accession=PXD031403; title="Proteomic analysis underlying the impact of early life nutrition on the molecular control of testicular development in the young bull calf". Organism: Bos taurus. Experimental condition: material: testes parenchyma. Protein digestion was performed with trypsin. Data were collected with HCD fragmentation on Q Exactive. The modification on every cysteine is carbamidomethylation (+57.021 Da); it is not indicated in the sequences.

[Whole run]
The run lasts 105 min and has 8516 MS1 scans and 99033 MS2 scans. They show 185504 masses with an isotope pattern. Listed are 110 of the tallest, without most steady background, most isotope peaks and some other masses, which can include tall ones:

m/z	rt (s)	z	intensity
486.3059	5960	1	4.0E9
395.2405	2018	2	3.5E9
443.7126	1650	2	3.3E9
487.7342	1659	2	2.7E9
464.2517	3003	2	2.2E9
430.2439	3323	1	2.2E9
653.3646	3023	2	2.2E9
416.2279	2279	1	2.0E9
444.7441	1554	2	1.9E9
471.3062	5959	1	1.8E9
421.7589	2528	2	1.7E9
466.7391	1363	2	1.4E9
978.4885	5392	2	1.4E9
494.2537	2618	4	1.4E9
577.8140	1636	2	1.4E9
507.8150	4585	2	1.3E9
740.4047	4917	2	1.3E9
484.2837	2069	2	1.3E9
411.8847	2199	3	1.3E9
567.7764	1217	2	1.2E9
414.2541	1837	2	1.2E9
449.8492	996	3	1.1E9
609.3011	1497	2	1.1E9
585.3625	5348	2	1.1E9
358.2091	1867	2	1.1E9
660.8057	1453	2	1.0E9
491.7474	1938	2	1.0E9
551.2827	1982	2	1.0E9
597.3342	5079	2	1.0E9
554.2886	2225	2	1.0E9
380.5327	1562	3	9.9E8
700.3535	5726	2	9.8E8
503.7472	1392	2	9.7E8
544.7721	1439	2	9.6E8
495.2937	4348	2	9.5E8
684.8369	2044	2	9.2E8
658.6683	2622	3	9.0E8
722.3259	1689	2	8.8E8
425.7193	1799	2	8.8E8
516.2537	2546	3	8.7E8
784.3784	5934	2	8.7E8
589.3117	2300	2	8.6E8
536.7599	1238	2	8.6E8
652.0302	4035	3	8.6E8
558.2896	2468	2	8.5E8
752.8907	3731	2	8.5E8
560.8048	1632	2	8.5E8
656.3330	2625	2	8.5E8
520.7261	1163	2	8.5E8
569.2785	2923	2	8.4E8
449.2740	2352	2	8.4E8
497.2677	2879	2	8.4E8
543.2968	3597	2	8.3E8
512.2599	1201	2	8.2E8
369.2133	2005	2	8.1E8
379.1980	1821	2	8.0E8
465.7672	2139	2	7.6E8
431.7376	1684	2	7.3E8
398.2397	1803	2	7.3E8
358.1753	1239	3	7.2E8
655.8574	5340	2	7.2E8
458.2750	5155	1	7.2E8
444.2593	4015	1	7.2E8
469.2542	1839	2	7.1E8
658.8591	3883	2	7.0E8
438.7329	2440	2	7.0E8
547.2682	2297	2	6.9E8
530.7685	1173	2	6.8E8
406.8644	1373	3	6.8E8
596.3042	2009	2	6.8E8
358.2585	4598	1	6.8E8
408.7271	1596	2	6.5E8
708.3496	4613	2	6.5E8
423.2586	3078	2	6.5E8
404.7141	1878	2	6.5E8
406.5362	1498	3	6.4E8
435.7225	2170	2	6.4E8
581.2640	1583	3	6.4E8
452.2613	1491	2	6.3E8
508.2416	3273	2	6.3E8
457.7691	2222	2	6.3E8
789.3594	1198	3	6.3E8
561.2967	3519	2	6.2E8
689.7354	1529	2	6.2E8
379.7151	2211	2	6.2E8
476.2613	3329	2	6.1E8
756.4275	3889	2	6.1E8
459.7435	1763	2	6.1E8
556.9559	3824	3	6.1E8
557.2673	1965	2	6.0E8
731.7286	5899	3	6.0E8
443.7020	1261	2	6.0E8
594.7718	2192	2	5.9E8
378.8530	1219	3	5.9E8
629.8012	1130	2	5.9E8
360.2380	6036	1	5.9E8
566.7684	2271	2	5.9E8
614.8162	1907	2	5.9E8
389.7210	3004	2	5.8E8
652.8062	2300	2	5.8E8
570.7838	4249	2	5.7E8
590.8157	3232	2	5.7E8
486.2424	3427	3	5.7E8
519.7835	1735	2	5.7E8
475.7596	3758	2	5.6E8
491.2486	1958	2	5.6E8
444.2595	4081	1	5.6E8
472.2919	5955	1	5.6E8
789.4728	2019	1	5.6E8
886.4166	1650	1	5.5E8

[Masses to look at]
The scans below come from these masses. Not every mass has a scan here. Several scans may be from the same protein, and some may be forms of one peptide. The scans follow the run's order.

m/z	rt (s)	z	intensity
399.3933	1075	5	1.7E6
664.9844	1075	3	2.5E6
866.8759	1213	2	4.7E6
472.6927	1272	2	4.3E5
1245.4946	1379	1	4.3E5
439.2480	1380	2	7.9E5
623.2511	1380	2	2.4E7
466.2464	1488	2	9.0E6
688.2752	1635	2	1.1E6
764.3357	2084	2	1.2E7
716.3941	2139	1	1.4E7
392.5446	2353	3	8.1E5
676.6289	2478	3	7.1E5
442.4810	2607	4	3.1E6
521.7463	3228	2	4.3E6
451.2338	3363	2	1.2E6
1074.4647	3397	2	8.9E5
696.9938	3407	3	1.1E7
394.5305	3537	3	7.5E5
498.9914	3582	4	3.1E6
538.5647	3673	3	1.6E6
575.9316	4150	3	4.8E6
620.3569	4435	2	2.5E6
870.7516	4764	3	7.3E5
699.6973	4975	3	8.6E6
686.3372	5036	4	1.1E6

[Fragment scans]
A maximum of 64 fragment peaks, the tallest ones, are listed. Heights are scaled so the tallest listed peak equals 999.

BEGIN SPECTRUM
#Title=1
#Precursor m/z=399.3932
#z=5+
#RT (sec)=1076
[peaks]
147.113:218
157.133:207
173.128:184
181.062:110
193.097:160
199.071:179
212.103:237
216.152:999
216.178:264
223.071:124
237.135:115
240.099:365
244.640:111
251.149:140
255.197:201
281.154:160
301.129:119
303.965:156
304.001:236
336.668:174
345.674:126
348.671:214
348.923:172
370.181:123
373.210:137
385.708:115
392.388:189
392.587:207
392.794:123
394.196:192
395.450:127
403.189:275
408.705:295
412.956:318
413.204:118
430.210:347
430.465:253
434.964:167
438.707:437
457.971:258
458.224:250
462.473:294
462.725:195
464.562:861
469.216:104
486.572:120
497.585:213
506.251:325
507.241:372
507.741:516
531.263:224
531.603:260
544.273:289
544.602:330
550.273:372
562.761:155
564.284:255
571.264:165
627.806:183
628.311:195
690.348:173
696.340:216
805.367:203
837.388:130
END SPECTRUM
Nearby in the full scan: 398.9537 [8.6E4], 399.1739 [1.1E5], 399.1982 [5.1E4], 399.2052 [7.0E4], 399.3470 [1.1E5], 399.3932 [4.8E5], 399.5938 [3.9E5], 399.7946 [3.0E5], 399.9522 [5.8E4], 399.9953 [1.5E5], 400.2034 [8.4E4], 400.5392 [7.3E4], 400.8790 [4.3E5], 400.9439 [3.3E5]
Rank 1: EQSGTVHLQHADEEREK (confidence 99%)
Source protein: Nuclear pore glycoprotein p62 (NUP62, A0A3Q1M9H9)
Marked peaks: 147.113 y1 | 240.099 b2-H2O | 281.154 y4++ | 336.668 y5-H2O++ | 345.674 y5++ | 403.189 y6++ | 438.707 y7++ | 464.562 y11+++ | 497.585 y12+++ | 507.241 y8++ | 531.263 y13+++ | 544.273 y4-NH3 | 550.273 y14+++ | 562.761 y9-NH3++ | 571.264 y9++ | 627.806 y10++ | 628.311 y10++ iso1 | 690.348 y5 | 696.340 y11++ | 805.367 y6

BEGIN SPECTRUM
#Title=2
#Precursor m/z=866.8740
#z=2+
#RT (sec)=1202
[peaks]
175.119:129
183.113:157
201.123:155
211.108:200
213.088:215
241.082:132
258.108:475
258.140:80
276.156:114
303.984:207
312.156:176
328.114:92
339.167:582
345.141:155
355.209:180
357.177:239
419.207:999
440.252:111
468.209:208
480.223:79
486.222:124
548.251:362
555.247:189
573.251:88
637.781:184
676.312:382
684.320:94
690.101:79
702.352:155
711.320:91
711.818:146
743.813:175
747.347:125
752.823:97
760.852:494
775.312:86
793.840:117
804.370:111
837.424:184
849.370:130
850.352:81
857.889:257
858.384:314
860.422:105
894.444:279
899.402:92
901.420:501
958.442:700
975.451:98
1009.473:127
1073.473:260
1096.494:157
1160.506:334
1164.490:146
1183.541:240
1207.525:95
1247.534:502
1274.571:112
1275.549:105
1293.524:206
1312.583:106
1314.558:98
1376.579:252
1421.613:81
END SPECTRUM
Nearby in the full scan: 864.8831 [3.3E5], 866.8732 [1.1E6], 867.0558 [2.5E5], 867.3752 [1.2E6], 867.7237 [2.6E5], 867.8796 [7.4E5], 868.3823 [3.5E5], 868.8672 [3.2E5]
Rank 1: EVQESSDGPGAQEPM(+15.99)R (confidence 75%); else EVQESSDGPGAQEP(+15.99)MR (confidence 25%)
Source protein: Endoplasmic reticulum resident protein 27 (ERP27, Q32L47)
Marked peaks for the first candidate: 175.119 y1 | 201.123 a2 | 211.108 b2-H2O | 258.108 int(QE) | 339.167 b3-H2O | 345.141 int(QES) | 355.209 y3-CH4SO | 357.177 b3 | 419.207 y3 | 468.209 b4-H2O | 486.222 b4 | 548.251 y4 | 555.247 b5-H2O | 573.251 b5 | 676.312 y5 | 743.813 y14-H2O++ | 747.347 y6 | 752.823 y14++ | 775.312 b7 | 793.840 y15-NH3++ | 804.370 y7 | 837.424 y8-CH4SO | 894.444 y9-CH4SO | 901.420 y8 | 958.442 y9 | 1009.473 y10-CH4SO | 1073.473 y10 | 1160.506 y11 | 1183.541 y12-CH4SO | 1247.534 y12 | 1312.583 y13-CH4SO | 1314.558 b13 | 1376.579 y13

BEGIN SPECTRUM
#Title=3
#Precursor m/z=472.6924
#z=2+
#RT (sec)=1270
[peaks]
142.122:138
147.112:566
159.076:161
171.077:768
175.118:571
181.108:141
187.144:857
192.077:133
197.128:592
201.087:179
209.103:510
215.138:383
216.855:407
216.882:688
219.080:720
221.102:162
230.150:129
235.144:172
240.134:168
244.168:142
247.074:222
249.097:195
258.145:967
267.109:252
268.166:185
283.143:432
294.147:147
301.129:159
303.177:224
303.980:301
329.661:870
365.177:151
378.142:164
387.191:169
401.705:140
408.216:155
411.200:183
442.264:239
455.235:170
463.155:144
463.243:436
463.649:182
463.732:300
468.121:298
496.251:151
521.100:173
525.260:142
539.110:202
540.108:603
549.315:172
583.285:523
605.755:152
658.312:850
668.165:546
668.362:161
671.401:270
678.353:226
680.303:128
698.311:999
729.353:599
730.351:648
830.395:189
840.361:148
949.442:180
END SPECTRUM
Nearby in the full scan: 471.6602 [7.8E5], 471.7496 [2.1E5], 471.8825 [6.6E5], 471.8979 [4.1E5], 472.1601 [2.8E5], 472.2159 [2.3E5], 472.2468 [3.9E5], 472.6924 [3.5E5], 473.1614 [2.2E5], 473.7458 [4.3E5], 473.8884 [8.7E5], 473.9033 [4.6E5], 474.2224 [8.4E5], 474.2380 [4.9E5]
Rank 1: DMDSSYAR (confidence 98%)
Source protein: Ataxin 2 (ATXN2, E1BE88)
Marked peaks: 175.118 y1 | 219.080 a2 | 247.074 b2 | 283.143 y5-H2O++ | 496.251 y4 | 583.285 y5 | 680.303 y6-H2O | 698.311 y6

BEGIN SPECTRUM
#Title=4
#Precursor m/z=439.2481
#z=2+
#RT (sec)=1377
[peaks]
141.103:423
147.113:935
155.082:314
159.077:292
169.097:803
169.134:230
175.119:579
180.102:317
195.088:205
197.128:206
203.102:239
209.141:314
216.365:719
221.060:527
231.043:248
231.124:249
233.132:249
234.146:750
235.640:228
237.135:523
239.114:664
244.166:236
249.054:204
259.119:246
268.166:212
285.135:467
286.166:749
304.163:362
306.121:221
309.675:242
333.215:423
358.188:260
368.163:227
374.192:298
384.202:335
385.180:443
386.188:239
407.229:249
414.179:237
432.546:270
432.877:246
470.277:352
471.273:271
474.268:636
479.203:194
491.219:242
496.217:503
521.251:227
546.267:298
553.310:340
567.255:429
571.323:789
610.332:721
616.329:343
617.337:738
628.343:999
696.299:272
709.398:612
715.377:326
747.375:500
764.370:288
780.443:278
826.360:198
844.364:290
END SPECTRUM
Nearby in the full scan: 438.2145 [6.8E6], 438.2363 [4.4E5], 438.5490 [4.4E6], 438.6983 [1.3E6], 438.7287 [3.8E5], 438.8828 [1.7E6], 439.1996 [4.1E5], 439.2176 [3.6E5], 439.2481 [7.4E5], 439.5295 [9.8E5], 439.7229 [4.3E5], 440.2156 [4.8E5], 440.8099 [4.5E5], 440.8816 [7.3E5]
Rank 1: PAVGPPPSR (confidence 99%)
Source protein: Myosin light chain 6B (MYL6B, Q148H2)
Marked peaks: 141.103 a2 | 169.097 b2 | 175.119 y1 | 268.166 b3 | 553.310 y5 | 610.332 y6 | 709.398 y7 | 780.443 y8

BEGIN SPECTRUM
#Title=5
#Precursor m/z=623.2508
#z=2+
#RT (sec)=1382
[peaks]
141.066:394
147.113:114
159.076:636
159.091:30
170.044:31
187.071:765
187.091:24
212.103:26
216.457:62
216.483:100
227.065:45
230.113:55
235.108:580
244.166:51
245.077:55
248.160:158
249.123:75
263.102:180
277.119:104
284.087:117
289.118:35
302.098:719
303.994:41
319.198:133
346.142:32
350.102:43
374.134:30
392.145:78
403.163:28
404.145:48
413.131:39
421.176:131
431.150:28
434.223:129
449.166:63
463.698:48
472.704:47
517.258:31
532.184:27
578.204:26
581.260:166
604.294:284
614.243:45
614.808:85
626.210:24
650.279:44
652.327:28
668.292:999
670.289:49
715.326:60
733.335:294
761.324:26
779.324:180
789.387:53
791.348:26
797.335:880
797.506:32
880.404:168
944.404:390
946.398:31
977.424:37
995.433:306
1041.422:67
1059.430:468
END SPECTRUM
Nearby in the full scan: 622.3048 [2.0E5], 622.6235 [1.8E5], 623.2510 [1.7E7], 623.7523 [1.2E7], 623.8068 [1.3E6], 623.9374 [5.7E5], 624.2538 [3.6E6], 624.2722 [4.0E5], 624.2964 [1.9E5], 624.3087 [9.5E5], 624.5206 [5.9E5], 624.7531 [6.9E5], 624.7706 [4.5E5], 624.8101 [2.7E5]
Rank 1: GEDFESM(+15.99)DATK (confidence 99%)
Source protein: Endoplasmic reticulum resident protein 27 (ERP27, Q32L47)
Marked peaks: 147.113 y1 | 159.076 a2 | 187.071 b2 | 227.065 int(ED-H2O) | 235.108 int(DF-CO) | 245.077 int(ED) | 248.160 y2 | 249.123 int(FE-CO) | 263.102 int(DF) | 277.119 int(FE) | 284.087 b3-H2O | 302.098 b3 | 319.198 y3 | 350.102 int(SM(+15.99)D) | 374.134 int(EDF-H2O) | 392.145 int(EDF) | 434.223 y4 | 449.166 b4 | 463.698 y8-H2O++ | 472.704 y8++ | 517.258 y5-CH4SO | 578.204 b5 | 581.260 y5 | 604.294 y6-CH4SO | 614.243 p-H2O++ | 650.279 y6-H2O | 668.292 y6 | 733.335 y7-CH4SO | 779.324 y7-H2O | 797.335 y7 | 880.404 y8-CH4SO | 944.404 y8 | 995.433 y9-CH4SO | 1041.422 y9-H2O | 1059.430 y9

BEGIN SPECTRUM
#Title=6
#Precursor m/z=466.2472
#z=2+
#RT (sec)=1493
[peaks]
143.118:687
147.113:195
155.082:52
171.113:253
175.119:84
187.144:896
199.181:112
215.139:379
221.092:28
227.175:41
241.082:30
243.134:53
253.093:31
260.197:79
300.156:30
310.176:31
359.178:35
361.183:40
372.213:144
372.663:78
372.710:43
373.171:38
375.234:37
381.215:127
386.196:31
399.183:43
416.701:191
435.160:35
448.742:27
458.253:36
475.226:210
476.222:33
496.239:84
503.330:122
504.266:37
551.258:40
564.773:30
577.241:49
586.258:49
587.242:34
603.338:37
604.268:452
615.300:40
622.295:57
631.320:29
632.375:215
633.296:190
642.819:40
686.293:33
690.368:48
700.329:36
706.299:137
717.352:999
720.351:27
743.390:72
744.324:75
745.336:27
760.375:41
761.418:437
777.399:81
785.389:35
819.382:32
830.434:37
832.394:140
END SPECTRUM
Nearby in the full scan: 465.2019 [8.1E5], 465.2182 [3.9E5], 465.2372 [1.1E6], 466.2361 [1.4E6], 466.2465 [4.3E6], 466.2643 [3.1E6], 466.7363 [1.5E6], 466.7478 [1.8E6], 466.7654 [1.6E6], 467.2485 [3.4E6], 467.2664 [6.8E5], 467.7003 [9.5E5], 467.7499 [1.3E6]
Rank 1: TLIENGER (confidence 99%)
Source protein: Nuclear pore glycoprotein p62 (NUP62, A0A3Q1M9H9)
Marked peaks: 175.119 y1 | 187.144 a2 | 199.181 int(LI-CO) | 215.139 b2 | 227.175 int(LI) | 243.134 int(IE) | 359.178 y6++ | 361.183 y3 | 475.226 y4 | 586.258 y5-H2O | 587.242 y5-NH3 | 604.268 y5 | 700.329 y6-NH3 | 717.352 y6 | 830.434 y7

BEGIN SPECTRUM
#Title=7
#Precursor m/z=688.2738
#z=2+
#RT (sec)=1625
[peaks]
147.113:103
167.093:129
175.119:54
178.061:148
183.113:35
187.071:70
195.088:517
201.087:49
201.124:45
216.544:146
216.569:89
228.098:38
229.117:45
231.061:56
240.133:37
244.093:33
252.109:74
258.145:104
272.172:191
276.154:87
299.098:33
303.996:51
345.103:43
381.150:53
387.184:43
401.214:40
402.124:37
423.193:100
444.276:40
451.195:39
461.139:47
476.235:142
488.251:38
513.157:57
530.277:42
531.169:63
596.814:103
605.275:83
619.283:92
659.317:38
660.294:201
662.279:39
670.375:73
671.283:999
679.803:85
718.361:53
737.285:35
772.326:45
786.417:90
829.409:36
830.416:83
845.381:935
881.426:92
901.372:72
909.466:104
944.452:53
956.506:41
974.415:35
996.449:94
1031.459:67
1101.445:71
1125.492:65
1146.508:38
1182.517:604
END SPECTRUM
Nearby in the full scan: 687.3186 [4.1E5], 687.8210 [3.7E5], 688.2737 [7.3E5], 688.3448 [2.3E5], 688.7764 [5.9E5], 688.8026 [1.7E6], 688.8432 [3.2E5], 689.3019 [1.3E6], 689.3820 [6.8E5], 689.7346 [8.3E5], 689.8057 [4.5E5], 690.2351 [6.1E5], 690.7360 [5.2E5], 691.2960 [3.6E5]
Rank 1: DDGGGEPESMEPR (confidence 99%)
Source protein: Serpin family D member 1 (SERPIND1, F6R4P6)
Marked peaks: 175.119 y1 | 231.061 b2 | 244.093 int(GGE) | 272.172 y2 | 345.103 b4 | 401.214 y3 | 402.124 b5 | 423.193 y7++ | 513.157 b6-H2O | 531.169 b6 | 619.283 y5 | 845.381 y7 | 974.415 y8

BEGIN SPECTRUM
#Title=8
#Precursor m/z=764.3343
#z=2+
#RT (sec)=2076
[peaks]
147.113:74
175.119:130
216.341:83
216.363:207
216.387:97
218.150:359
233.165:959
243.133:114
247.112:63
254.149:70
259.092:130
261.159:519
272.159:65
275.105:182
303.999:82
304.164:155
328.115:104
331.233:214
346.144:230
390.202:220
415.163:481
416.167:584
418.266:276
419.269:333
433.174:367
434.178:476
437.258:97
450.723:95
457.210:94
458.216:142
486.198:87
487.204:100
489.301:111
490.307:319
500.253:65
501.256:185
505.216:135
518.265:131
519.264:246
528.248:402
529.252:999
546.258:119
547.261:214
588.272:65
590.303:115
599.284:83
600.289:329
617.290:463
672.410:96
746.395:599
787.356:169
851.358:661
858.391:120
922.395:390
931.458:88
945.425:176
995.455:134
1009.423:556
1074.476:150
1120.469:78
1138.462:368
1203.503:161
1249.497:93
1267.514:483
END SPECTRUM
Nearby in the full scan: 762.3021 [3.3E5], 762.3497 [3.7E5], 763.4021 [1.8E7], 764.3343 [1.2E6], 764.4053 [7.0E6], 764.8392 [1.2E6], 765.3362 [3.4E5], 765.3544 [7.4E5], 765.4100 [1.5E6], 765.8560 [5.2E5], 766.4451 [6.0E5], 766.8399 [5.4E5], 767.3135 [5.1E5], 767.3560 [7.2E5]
Rank 1: FLEESASM(+15.99)SPEER (confidence 99%)
Source protein: Ubiquitin carboxyl-terminal hydrolase isozyme L3 (UCHL3, Q2TBG8)
Marked peaks: 175.119 y1 | 233.165 a2 | 261.159 b2 | 304.164 y2 | 390.202 b3 | 505.216 y9++ | 588.272 b5-H2O | 599.284 y5-H2O | 617.290 y5 | 787.356 y7-CH4SO | 851.358 y7 | 858.391 y8-CH4SO | 922.395 y8 | 945.425 y9-CH4SO | 1009.423 y9 | 1074.476 y10-CH4SO | 1120.469 y10-H2O | 1138.462 y10 | 1249.497 y11-H2O | 1267.514 y11

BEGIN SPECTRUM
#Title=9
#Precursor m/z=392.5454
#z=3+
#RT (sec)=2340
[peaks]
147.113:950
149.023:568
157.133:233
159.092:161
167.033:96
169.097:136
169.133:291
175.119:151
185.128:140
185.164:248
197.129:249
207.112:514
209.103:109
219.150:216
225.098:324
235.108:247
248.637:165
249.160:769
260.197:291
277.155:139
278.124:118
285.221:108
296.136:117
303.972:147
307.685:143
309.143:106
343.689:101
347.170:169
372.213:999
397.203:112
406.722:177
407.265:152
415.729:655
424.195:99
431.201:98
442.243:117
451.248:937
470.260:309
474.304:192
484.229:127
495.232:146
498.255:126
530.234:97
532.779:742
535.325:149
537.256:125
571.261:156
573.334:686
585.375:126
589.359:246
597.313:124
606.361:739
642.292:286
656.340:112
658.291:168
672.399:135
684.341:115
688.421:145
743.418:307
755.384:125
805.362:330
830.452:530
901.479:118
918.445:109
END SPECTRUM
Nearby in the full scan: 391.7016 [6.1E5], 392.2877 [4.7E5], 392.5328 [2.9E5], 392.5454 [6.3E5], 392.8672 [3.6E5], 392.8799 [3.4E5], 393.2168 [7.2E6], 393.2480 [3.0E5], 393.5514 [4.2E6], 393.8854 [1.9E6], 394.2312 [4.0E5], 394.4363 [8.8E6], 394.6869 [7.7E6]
Rank 1: LAPTHWPPEK (confidence 90%)
Source protein: GDP-fucose protein O-fucosyltransferase 1 (POFUT1, A0A3Q1MQ73)
Marked peaks: 147.113 y1 | 157.133 a2 | 159.092 Imm-W | 185.128 b2 | 397.203 y6++ | 470.260 y4 | 656.340 y5

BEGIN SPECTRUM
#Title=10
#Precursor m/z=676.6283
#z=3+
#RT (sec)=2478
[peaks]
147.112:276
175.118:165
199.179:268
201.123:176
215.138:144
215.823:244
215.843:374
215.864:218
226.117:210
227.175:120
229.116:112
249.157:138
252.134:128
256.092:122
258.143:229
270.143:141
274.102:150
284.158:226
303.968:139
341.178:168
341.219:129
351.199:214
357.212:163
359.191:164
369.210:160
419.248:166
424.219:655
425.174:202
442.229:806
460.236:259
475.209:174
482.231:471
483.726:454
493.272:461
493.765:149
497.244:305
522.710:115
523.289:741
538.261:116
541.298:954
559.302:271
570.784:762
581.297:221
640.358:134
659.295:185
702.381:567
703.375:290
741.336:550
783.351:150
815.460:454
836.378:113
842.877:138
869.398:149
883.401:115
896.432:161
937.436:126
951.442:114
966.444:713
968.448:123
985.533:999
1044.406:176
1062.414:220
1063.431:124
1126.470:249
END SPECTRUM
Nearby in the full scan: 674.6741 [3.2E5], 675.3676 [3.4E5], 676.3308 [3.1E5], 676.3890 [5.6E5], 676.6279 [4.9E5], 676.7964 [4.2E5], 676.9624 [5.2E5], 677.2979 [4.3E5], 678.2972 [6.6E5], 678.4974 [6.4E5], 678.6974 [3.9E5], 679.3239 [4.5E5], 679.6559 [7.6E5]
Rank 1: DGTAGAHFM(+15.99)ASPQCVGYSR (confidence 90%)
Source protein: GDP-fucose protein O-fucosyltransferase 1 (POFUT1, A0A3Q1MQ73)
Marked peaks: 175.118 y1 | 256.092 b3-H2O | 274.102 b3 | 475.209 y8-NH3++ | 482.231 y4 | 483.726 y8++ | 522.710 b11-H2O++ | 581.297 y5 | 741.336 y6 | 869.398 y7 | 966.444 y8 | 1044.406 b11-H2O | 1062.414 b11

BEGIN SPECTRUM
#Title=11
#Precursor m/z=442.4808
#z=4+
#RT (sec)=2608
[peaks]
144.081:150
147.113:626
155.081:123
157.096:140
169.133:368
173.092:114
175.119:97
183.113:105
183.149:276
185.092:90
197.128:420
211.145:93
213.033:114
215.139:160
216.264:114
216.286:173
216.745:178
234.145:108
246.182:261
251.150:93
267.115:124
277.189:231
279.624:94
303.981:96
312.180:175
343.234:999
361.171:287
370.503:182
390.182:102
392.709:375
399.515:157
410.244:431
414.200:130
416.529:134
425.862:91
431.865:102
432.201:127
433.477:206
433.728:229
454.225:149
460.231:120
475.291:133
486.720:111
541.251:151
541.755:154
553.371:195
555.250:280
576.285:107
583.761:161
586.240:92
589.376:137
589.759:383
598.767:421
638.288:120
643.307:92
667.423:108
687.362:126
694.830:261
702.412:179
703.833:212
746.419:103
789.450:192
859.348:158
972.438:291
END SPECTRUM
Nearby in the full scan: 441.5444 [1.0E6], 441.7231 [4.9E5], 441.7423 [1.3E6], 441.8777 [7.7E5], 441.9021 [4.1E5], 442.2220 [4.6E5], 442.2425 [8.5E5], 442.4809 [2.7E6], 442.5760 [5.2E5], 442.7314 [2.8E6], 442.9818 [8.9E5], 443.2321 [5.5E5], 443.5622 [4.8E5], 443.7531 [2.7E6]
Rank 1: EAEHHCLLHSPIPVK (confidence 90%)
Source protein: Palmitoyl-protein thioesterase ABHD10, mitochondrial (ABHD10, Q5E9H9)
Marked peaks: 147.113 y1 | 173.092 a2 | 246.182 y2 | 277.189 y5++ | 343.234 y3 | 486.720 b8-H2O++ | 553.371 y5 | 555.250 b9-H2O++ | 586.240 b5-H2O | 598.767 b10-H2O++ | 703.833 b12-H2O++ | 859.348 b7-H2O | 972.438 b8-H2O

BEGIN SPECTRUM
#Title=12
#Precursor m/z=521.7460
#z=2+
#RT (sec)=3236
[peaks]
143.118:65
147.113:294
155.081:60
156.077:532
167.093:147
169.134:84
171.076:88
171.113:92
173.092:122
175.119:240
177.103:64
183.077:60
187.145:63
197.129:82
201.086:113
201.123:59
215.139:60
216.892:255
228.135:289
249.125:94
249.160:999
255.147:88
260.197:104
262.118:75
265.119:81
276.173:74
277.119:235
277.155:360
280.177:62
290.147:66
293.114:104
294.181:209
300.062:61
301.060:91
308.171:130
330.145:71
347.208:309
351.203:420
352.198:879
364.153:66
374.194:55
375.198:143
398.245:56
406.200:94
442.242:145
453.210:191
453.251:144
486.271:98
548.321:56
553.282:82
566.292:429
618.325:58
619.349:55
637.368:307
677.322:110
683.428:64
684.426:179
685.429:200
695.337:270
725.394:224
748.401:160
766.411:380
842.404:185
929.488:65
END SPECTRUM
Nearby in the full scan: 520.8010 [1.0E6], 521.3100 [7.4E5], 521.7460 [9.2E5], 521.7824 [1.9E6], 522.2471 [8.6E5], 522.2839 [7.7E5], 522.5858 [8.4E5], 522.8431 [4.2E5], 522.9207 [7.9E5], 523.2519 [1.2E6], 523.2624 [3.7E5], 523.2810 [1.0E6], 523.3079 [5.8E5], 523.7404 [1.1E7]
Rank 1: EAFELYDR (confidence 99%)
Source protein: Myosin light chain 6B (MYL6B, Q148H2)
Marked peaks: 173.092 a2 | 175.119 y1 | 183.077 b2-H2O | 201.086 b2 | 290.147 y2 | 330.145 b3-H2O | 453.210 y3 | 566.292 y4 | 677.322 y5-H2O | 695.337 y5 | 842.404 y6

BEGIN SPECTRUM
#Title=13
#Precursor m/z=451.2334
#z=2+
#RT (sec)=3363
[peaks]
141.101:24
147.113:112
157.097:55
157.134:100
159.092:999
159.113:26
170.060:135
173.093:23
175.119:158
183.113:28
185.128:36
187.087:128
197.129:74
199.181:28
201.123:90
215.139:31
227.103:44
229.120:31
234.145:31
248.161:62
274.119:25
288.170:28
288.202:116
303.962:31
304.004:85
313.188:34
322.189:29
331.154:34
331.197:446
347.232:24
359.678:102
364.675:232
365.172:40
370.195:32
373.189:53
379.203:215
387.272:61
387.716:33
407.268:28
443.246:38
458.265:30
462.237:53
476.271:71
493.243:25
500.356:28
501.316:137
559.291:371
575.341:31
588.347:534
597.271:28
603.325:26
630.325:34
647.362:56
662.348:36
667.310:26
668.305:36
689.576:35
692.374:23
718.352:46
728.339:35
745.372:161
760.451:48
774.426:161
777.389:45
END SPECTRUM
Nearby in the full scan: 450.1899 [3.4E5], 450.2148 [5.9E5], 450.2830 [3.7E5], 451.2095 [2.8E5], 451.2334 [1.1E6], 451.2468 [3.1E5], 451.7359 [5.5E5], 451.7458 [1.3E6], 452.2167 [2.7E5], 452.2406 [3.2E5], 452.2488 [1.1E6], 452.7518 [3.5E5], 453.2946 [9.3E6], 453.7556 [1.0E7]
Rank 1: GVWPMPSK (confidence 99%)
Source protein: Palmitoyl-protein thioesterase ABHD10, mitochondrial (ABHD10, Q5E9H9)
Marked peaks: 147.113 y1 | 157.097 b2 | 159.092 Imm-W | 234.145 y2 | 313.188 y3-H2O | 331.197 y3 | 364.675 y6-NH3++ | 373.189 y6++ | 462.237 y4 | 559.291 y5 | 728.339 y6-NH3 | 745.372 y6

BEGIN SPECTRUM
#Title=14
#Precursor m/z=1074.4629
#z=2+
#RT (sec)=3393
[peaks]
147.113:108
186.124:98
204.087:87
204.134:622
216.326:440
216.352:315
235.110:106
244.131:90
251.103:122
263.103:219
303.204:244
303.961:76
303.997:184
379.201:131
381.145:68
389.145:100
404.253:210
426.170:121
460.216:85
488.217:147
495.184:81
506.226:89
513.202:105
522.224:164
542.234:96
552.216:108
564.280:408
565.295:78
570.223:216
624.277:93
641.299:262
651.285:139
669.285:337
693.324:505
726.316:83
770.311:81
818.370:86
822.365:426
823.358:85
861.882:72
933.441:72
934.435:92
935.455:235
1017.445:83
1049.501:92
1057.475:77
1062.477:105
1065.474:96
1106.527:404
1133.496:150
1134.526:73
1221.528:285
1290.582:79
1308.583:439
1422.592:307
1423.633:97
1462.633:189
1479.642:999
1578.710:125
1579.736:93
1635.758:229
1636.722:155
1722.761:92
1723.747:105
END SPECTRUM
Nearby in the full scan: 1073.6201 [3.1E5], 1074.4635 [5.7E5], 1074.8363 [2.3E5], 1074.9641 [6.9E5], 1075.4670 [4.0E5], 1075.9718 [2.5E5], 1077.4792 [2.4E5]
Rank 1: FDYSGVGNSDGNLEECTVGK (confidence 99%)
Source protein: Palmitoyl-protein thioesterase ABHD10, mitochondrial (ABHD10, Q5E9H9)
Marked peaks: 147.113 y1 | 186.124 y2-H2O | 204.134 y2 | 235.110 a2 | 244.131 int(SGV) | 251.103 int(YS) | 263.103 b2 | 303.204 y3 | 404.253 y4 | 426.170 b3 | 495.184 b4-H2O | 513.202 b4 | 552.216 b5-H2O | 564.280 y5 | 570.223 b5 | 641.299 a6 | 651.285 b6-H2O | 669.285 b6 | 693.324 y6 | 726.316 b7 | 818.370 y16++ | 822.365 y7 | 861.882 y17++ | 935.455 y8 | 1049.501 y9 | 1065.474 p-H2O++ | 1106.527 y10 | 1221.528 y11 | 1290.582 y12-H2O | 1308.583 y12 | 1422.592 y13 | 1462.633 y14-NH3 | 1479.642 y14 | 1578.710 y15 | 1635.758 y16 | 1722.761 y17

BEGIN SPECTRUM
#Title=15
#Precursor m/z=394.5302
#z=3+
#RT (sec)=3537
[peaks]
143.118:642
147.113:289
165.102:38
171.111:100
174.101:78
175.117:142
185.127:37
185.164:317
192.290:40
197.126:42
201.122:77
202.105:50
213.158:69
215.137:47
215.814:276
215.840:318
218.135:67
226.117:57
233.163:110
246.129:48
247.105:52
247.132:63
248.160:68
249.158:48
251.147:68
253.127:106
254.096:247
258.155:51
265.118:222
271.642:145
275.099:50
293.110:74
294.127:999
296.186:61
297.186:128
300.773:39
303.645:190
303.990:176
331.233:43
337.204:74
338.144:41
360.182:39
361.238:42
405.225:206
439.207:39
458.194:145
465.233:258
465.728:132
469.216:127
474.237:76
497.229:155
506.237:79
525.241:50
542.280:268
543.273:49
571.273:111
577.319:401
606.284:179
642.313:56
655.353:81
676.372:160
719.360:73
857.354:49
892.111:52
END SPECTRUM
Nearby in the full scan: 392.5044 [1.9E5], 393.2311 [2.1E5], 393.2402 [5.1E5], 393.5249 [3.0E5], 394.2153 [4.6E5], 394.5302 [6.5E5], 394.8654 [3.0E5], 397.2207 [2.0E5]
Rank 1: GLEYLHFM(+15.99)R (confidence 99%)
Source protein: Serine/threonine-protein kinase 4 (STK4, Q5E9L6)
Marked peaks: 143.118 a2 | 171.111 b2 | 175.117 y1 | 258.155 y2-CH4SO | 271.642 y4-CH4SO++ | 303.645 y4++ | 360.182 y5++ | 469.216 y3 | 474.237 y7-CH4SO++ | 497.229 y7-H2O++ | 506.237 y7++ | 542.280 y4-CH4SO | 606.284 y4 | 719.360 y5

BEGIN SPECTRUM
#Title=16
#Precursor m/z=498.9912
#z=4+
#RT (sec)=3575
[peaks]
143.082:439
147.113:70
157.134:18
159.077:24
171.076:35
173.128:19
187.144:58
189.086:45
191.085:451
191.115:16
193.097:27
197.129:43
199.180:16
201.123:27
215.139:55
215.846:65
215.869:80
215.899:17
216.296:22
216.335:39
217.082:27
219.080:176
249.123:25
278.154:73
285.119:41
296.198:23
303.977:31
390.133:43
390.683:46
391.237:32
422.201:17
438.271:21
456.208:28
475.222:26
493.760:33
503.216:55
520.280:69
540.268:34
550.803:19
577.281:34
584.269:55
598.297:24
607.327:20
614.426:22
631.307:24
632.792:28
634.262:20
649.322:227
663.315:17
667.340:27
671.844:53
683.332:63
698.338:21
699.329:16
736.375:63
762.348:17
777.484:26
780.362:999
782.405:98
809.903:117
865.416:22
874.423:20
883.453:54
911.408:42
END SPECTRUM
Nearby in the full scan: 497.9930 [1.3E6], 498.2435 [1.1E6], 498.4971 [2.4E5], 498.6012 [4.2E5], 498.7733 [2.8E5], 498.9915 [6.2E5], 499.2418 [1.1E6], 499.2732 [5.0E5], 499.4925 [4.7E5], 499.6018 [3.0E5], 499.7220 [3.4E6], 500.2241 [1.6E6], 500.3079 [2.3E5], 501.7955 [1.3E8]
Rank 1: ASSEFEENLHRFQEAAK (confidence 90%)
Source protein: Endoplasmic reticulum resident protein 27 (ERP27, Q32L47)
Marked peaks: 147.113 y1 | 159.077 b2 | 201.123 y2-NH3 | 493.760 y8++ | 540.268 y13+++ | 607.327 y10++ | 671.844 y11++ | 736.375 y12++ | 809.903 y13++ | 865.416 y14-H2O++ | 874.423 y14++
Probably mixed in: SMMEEIMK, 2+, precursor 499.72. Ions: 219.080 b2 | 278.154 y2 | 391.237 y3 | 520.280 y4 | 649.322 y5 | 780.362 y6 | 911.408 y7

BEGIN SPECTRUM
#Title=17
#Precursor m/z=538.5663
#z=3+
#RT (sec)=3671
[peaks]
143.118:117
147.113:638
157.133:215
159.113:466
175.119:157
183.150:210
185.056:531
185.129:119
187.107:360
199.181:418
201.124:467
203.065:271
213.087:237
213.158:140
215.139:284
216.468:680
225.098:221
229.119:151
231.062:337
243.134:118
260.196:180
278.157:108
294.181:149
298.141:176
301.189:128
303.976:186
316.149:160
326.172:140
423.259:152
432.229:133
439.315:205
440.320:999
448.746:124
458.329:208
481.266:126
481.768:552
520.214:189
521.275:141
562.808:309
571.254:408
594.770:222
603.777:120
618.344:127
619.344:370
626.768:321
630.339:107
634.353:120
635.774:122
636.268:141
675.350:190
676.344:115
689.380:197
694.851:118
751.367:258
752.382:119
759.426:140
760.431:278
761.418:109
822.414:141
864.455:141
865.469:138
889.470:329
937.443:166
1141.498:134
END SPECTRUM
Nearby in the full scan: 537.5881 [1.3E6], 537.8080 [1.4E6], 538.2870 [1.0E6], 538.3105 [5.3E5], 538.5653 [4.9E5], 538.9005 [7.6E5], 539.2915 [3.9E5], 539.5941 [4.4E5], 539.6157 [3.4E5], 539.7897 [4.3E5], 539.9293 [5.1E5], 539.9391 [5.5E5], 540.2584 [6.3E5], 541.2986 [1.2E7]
Rank 1: DDLEGM(+15.99)DFHDYLK (confidence 99%)
Source protein: AIG1-type G domain-containing protein (LOC768255, A0A3Q1MAF9)
Marked peaks: 147.113 y1 | 203.065 a2 | 231.062 b2 | 260.196 y2 | 316.149 a3 | 423.259 y3 | 571.254 y9++ | 603.777 y10-CH4SO++ | 626.768 y10-H2O++ | 635.774 y10++ | 675.350 y5 | 822.414 y6 | 937.443 y7 | 1141.498 y9

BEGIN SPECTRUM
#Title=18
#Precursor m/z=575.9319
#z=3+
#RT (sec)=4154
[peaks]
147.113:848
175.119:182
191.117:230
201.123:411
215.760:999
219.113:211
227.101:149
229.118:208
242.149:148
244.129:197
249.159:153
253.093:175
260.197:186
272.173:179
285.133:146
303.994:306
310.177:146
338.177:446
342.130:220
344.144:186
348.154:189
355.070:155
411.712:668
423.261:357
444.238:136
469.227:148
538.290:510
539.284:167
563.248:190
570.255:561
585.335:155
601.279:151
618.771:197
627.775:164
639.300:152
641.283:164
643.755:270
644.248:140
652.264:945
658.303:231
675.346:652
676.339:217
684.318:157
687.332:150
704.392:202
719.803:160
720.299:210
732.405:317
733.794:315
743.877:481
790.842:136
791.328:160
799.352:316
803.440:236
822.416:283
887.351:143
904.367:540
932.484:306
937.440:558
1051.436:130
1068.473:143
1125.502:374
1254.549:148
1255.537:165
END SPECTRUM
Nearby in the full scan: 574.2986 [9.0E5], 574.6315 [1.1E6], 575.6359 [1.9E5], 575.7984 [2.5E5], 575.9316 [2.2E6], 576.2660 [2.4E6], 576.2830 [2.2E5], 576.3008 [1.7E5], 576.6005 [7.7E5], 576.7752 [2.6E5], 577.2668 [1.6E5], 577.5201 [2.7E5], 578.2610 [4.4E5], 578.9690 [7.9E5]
Compared with scan 17, this peptide measures about 112.10 Da heavier. The peaks in common include that scan's y1, y2, y3, y5, y6 and y7.
Rank 1: KDDLEGMDFHDYLK (confidence 99%)
Source protein: AIG1-type G domain-containing protein (LOC768255, A0A3Q1MAF9)
Marked peaks: 147.113 y1 | 201.123 int(DL-CO) | 227.101 b2-NH3 | 229.118 int(DL) | 244.129 b2 | 253.093 int(HD) | 260.197 y2 | 285.133 int(FH) | 338.177 y5++ | 342.130 b3-NH3 | 344.144 int(DDL) | 411.712 y6++ | 423.261 y3 | 469.227 y7++ | 538.290 y4 | 563.248 y9++ | 570.255 p-NH3+++ | 601.279 b5 | 618.771 y10-H2O++ | 627.775 y10++ | 641.283 b6-NH3 | 643.755 b11-NH3++ | 652.264 b11++ | 658.303 b6 | 675.346 y5 | 684.318 y11++ | 733.794 b12++ | 790.842 y13-NH3++ | 799.352 y13++ | 822.416 y6 | 887.351 b8-NH3 | 904.367 b8 | 937.440 y7 | 1051.436 b9 | 1068.473 y8 | 1125.502 y9 | 1254.549 y10

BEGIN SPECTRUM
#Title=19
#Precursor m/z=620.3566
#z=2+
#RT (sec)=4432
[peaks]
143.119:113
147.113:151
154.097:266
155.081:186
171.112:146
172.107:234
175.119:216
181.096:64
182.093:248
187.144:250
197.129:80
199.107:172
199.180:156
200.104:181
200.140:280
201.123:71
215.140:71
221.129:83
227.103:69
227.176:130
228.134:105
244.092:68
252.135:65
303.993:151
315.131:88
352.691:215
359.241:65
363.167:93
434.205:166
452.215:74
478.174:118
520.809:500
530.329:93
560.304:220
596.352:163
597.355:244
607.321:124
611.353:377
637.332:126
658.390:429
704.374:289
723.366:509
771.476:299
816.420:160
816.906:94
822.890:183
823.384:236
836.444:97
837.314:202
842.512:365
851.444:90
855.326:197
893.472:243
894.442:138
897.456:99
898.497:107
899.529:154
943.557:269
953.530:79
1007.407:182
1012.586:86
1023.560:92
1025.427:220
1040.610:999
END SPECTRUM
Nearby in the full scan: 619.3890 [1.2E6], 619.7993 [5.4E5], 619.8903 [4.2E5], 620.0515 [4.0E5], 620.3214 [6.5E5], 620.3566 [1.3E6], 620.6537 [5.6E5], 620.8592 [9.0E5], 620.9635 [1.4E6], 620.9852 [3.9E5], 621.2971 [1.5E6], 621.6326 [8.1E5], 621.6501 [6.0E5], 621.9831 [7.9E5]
Rank 1: QAPTAIQELIR (confidence 99%)
Source protein: AIG1-type G domain-containing protein (LOC768255, A0A3Q1MAF9)
Marked peaks: 172.107 a2 | 175.119 y1 | 182.093 b2-H2O | 200.104 b2 | 452.215 b5-NH3 | 520.809 y9++ | 530.329 y4 | 611.353 p-H2O++ | 658.390 y5 | 771.476 y6 | 842.512 y7 | 943.557 y8 | 1040.610 y9
Probably mixed in: EDNHPFDLGLYNEAVK, 3+, precursor 620.96. Ions: 147.113 y1 | 560.304 y5 | 723.366 y6 | 855.326 b7 | 893.472 y8 | 1025.427 b9

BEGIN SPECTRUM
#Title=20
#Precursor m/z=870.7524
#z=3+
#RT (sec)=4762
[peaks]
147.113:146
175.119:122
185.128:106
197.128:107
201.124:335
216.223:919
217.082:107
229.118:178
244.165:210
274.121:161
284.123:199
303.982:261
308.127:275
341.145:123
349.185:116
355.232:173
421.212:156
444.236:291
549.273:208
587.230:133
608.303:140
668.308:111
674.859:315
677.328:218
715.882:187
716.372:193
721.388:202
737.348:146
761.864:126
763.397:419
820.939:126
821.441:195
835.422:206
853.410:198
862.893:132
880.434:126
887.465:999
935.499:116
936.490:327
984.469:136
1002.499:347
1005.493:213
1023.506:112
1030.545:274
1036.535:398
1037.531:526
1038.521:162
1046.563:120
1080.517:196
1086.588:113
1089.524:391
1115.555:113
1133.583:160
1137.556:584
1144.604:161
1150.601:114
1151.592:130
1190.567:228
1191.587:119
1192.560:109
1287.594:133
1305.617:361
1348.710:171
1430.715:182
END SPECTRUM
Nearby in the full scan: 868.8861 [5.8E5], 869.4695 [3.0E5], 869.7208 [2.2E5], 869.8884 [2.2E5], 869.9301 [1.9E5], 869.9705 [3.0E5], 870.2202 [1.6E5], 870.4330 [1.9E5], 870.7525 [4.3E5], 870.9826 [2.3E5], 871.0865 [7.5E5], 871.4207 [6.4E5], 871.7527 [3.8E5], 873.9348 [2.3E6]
Rank 1: DIIEHLNTSGGPADTSDPLQQ(+0.98)ICK (confidence 55%)
Source protein: Nuclear pore glycoprotein p62 (NUP62, A0A3Q1M9H9), if the peptide is right
Marked peaks: 147.113 y1 | 201.124 a2 | 217.082 int(DT) | 229.118 b2 | 274.121 int(IC) | 284.123 int(PAD) | 341.145 int(GPAD) | 444.236 y7++ | 549.273 y4 | 587.230 int(PADTSD) | 608.303 b5 | 677.328 y5 | 721.388 b6 | 737.348 y13++ | 835.422 b7 | 887.465 y7 | 936.490 b8 | 984.469 y8-H2O | 1002.499 y8 | 1005.493 b9-H2O | 1023.506 b9 | 1080.517 b10 | 1089.524 y9 | 1137.556 b11 | 1190.567 y10 | 1287.594 y11-H2O | 1305.617 y11

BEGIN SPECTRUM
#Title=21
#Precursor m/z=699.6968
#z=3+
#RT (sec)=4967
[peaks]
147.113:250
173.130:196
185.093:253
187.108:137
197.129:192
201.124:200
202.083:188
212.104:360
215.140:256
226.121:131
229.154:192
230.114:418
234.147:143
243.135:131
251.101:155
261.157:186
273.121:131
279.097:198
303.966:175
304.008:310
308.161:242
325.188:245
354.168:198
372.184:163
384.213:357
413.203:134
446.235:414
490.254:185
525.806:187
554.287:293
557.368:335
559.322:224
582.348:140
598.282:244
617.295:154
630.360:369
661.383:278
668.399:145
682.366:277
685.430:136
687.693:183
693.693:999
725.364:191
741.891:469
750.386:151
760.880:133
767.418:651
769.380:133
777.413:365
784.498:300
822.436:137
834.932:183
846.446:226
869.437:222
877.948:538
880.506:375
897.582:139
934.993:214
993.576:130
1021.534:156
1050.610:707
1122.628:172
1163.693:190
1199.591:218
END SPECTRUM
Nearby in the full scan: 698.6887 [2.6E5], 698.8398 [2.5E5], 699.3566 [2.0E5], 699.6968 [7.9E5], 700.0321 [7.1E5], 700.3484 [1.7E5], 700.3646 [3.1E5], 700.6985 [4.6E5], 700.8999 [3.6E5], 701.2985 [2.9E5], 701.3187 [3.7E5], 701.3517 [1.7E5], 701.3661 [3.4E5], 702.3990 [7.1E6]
Rank 1: no reliable match

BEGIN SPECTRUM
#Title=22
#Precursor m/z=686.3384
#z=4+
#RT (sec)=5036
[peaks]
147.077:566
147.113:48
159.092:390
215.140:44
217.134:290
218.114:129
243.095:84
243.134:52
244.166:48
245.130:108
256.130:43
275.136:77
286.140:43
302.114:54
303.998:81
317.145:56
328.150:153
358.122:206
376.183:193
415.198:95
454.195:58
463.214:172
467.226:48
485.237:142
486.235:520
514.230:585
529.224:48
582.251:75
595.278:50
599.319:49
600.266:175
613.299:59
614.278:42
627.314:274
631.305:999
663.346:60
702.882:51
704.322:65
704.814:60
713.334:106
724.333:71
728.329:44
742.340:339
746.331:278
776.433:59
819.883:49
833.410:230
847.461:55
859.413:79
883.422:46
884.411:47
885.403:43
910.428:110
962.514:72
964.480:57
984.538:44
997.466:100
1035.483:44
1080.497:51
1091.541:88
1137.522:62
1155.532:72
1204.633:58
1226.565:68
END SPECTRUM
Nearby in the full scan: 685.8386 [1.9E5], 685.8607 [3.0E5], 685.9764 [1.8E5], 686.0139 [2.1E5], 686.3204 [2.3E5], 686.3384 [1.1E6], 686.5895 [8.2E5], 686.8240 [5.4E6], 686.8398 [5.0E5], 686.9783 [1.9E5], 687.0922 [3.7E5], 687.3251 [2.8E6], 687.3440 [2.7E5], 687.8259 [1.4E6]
Rank 1: PFPINHGETSDETLLEDAIEVCKK (confidence 90%)
Source protein: Ubiquitin carboxyl-terminal hydrolase isozyme L3 (UCHL3, Q2TBG8)
Marked peaks: 147.113 y1 | 217.134 a2 | 245.130 b2 | 663.346 y5 | 704.322 b13-H2O++ | 704.814 b13-NH3++ | 776.433 y6 | 833.410 y22+++ | 847.461 y7 | 962.514 y8 | 1080.497 b10 | 1091.541 y9 | 1204.633 y10

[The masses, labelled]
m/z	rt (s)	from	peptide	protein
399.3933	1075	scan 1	EQSGTVHLQHADEEREK	NUP62
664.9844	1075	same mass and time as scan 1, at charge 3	EQSGTVHLQHADEEREK	NUP62
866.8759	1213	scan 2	EVQESSDGPGAQEPM(+15.99)R (site uncertain)	ERP27
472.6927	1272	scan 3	DMDSSYAR	ATXN2
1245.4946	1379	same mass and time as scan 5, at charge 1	GEDFESM(+15.99)DATK	ERP27
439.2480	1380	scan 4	PAVGPPPSR	MYL6B
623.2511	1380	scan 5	GEDFESM(+15.99)DATK	ERP27
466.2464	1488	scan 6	TLIENGER	NUP62
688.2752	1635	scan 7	DDGGGEPESMEPR	SERPIND1
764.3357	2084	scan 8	FLEESASM(+15.99)SPEER	UCHL3
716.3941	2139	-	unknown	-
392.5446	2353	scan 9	LAPTHWPPEK	POFUT1
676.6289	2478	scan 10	DGTAGAHFM(+15.99)ASPQCVGYSR	POFUT1
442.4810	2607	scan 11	EAEHHCLLHSPIPVK	ABHD10
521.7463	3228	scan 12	EAFELYDR	MYL6B
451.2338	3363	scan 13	GVWPMPSK	ABHD10
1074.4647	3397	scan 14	FDYSGVGNSDGNLEECTVGK	ABHD10
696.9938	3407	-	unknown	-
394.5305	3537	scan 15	GLEYLHFM(+15.99)R	STK4
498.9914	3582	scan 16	ASSEFEENLHRFQEAAK	ERP27
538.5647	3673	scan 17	DDLEGM(+15.99)DFHDYLK	AIG1-type G domain-containing protein (A0A3Q1MAF9)
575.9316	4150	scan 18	KDDLEGMDFHDYLK	AIG1-type G domain-containing protein (A0A3Q1MAF9)
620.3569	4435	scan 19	QAPTAIQELIR	AIG1-type G domain-containing protein (A0A3Q1MAF9)
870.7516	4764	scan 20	DIIEHLNTSGGPADTSDPLQQ(+0.98)ICK (uncertain)	NUP62, if the peptide is right
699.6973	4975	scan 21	unknown	-
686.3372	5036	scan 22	PFPINHGETSDETLLEDAIEVCKK	UCHL3

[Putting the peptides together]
- Scans 1 and 6: 2 peptides of Nuclear pore glycoprotein p62 (NUP62, A0A3Q1M9H9). These scans cover residues 362-369 and 414-430 of its 520 residues. Scan 20 may belong here too.
- Scans 2, 5 and 16: 3 peptides of Endoplasmic reticulum resident protein 27 (ERP27, Q32L47). These scans cover residues 26-41, 120-130 and 170-186 of its 272 residues.
- Scans 4 and 12: 2 peptides of Myosin light chain 6B (MYL6B, Q148H2). These scans cover residues 25-33 and 74-81 of its 211 residues.
- Scans 8 and 22: 2 peptides of Ubiquitin carboxyl-terminal hydrolase isozyme L3 (UCHL3, Q2TBG8). These scans cover residues 122-134 and 188-211 of its 230 residues.
- Scans 9 and 10: 2 peptides of GDP-fucose protein O-fucosyltransferase 1 (POFUT1, A0A3Q1MQ73). These scans cover residues 115-124 and 269-287 of its 403 residues.
- Scans 11, 13 and 14: 3 peptides of Palmitoyl-protein thioesterase ABHD10, mitochondrial (ABHD10, Q5E9H9). These scans cover residues 110-129, 201-208 and 224-238 of its 306 residues.
- Scans 17, 18 and 19: 3 peptides of AIG1-type G domain-containing protein (LOC768255, A0A3Q1MAF9). These scans cover residues 148-172 of its 316 residues.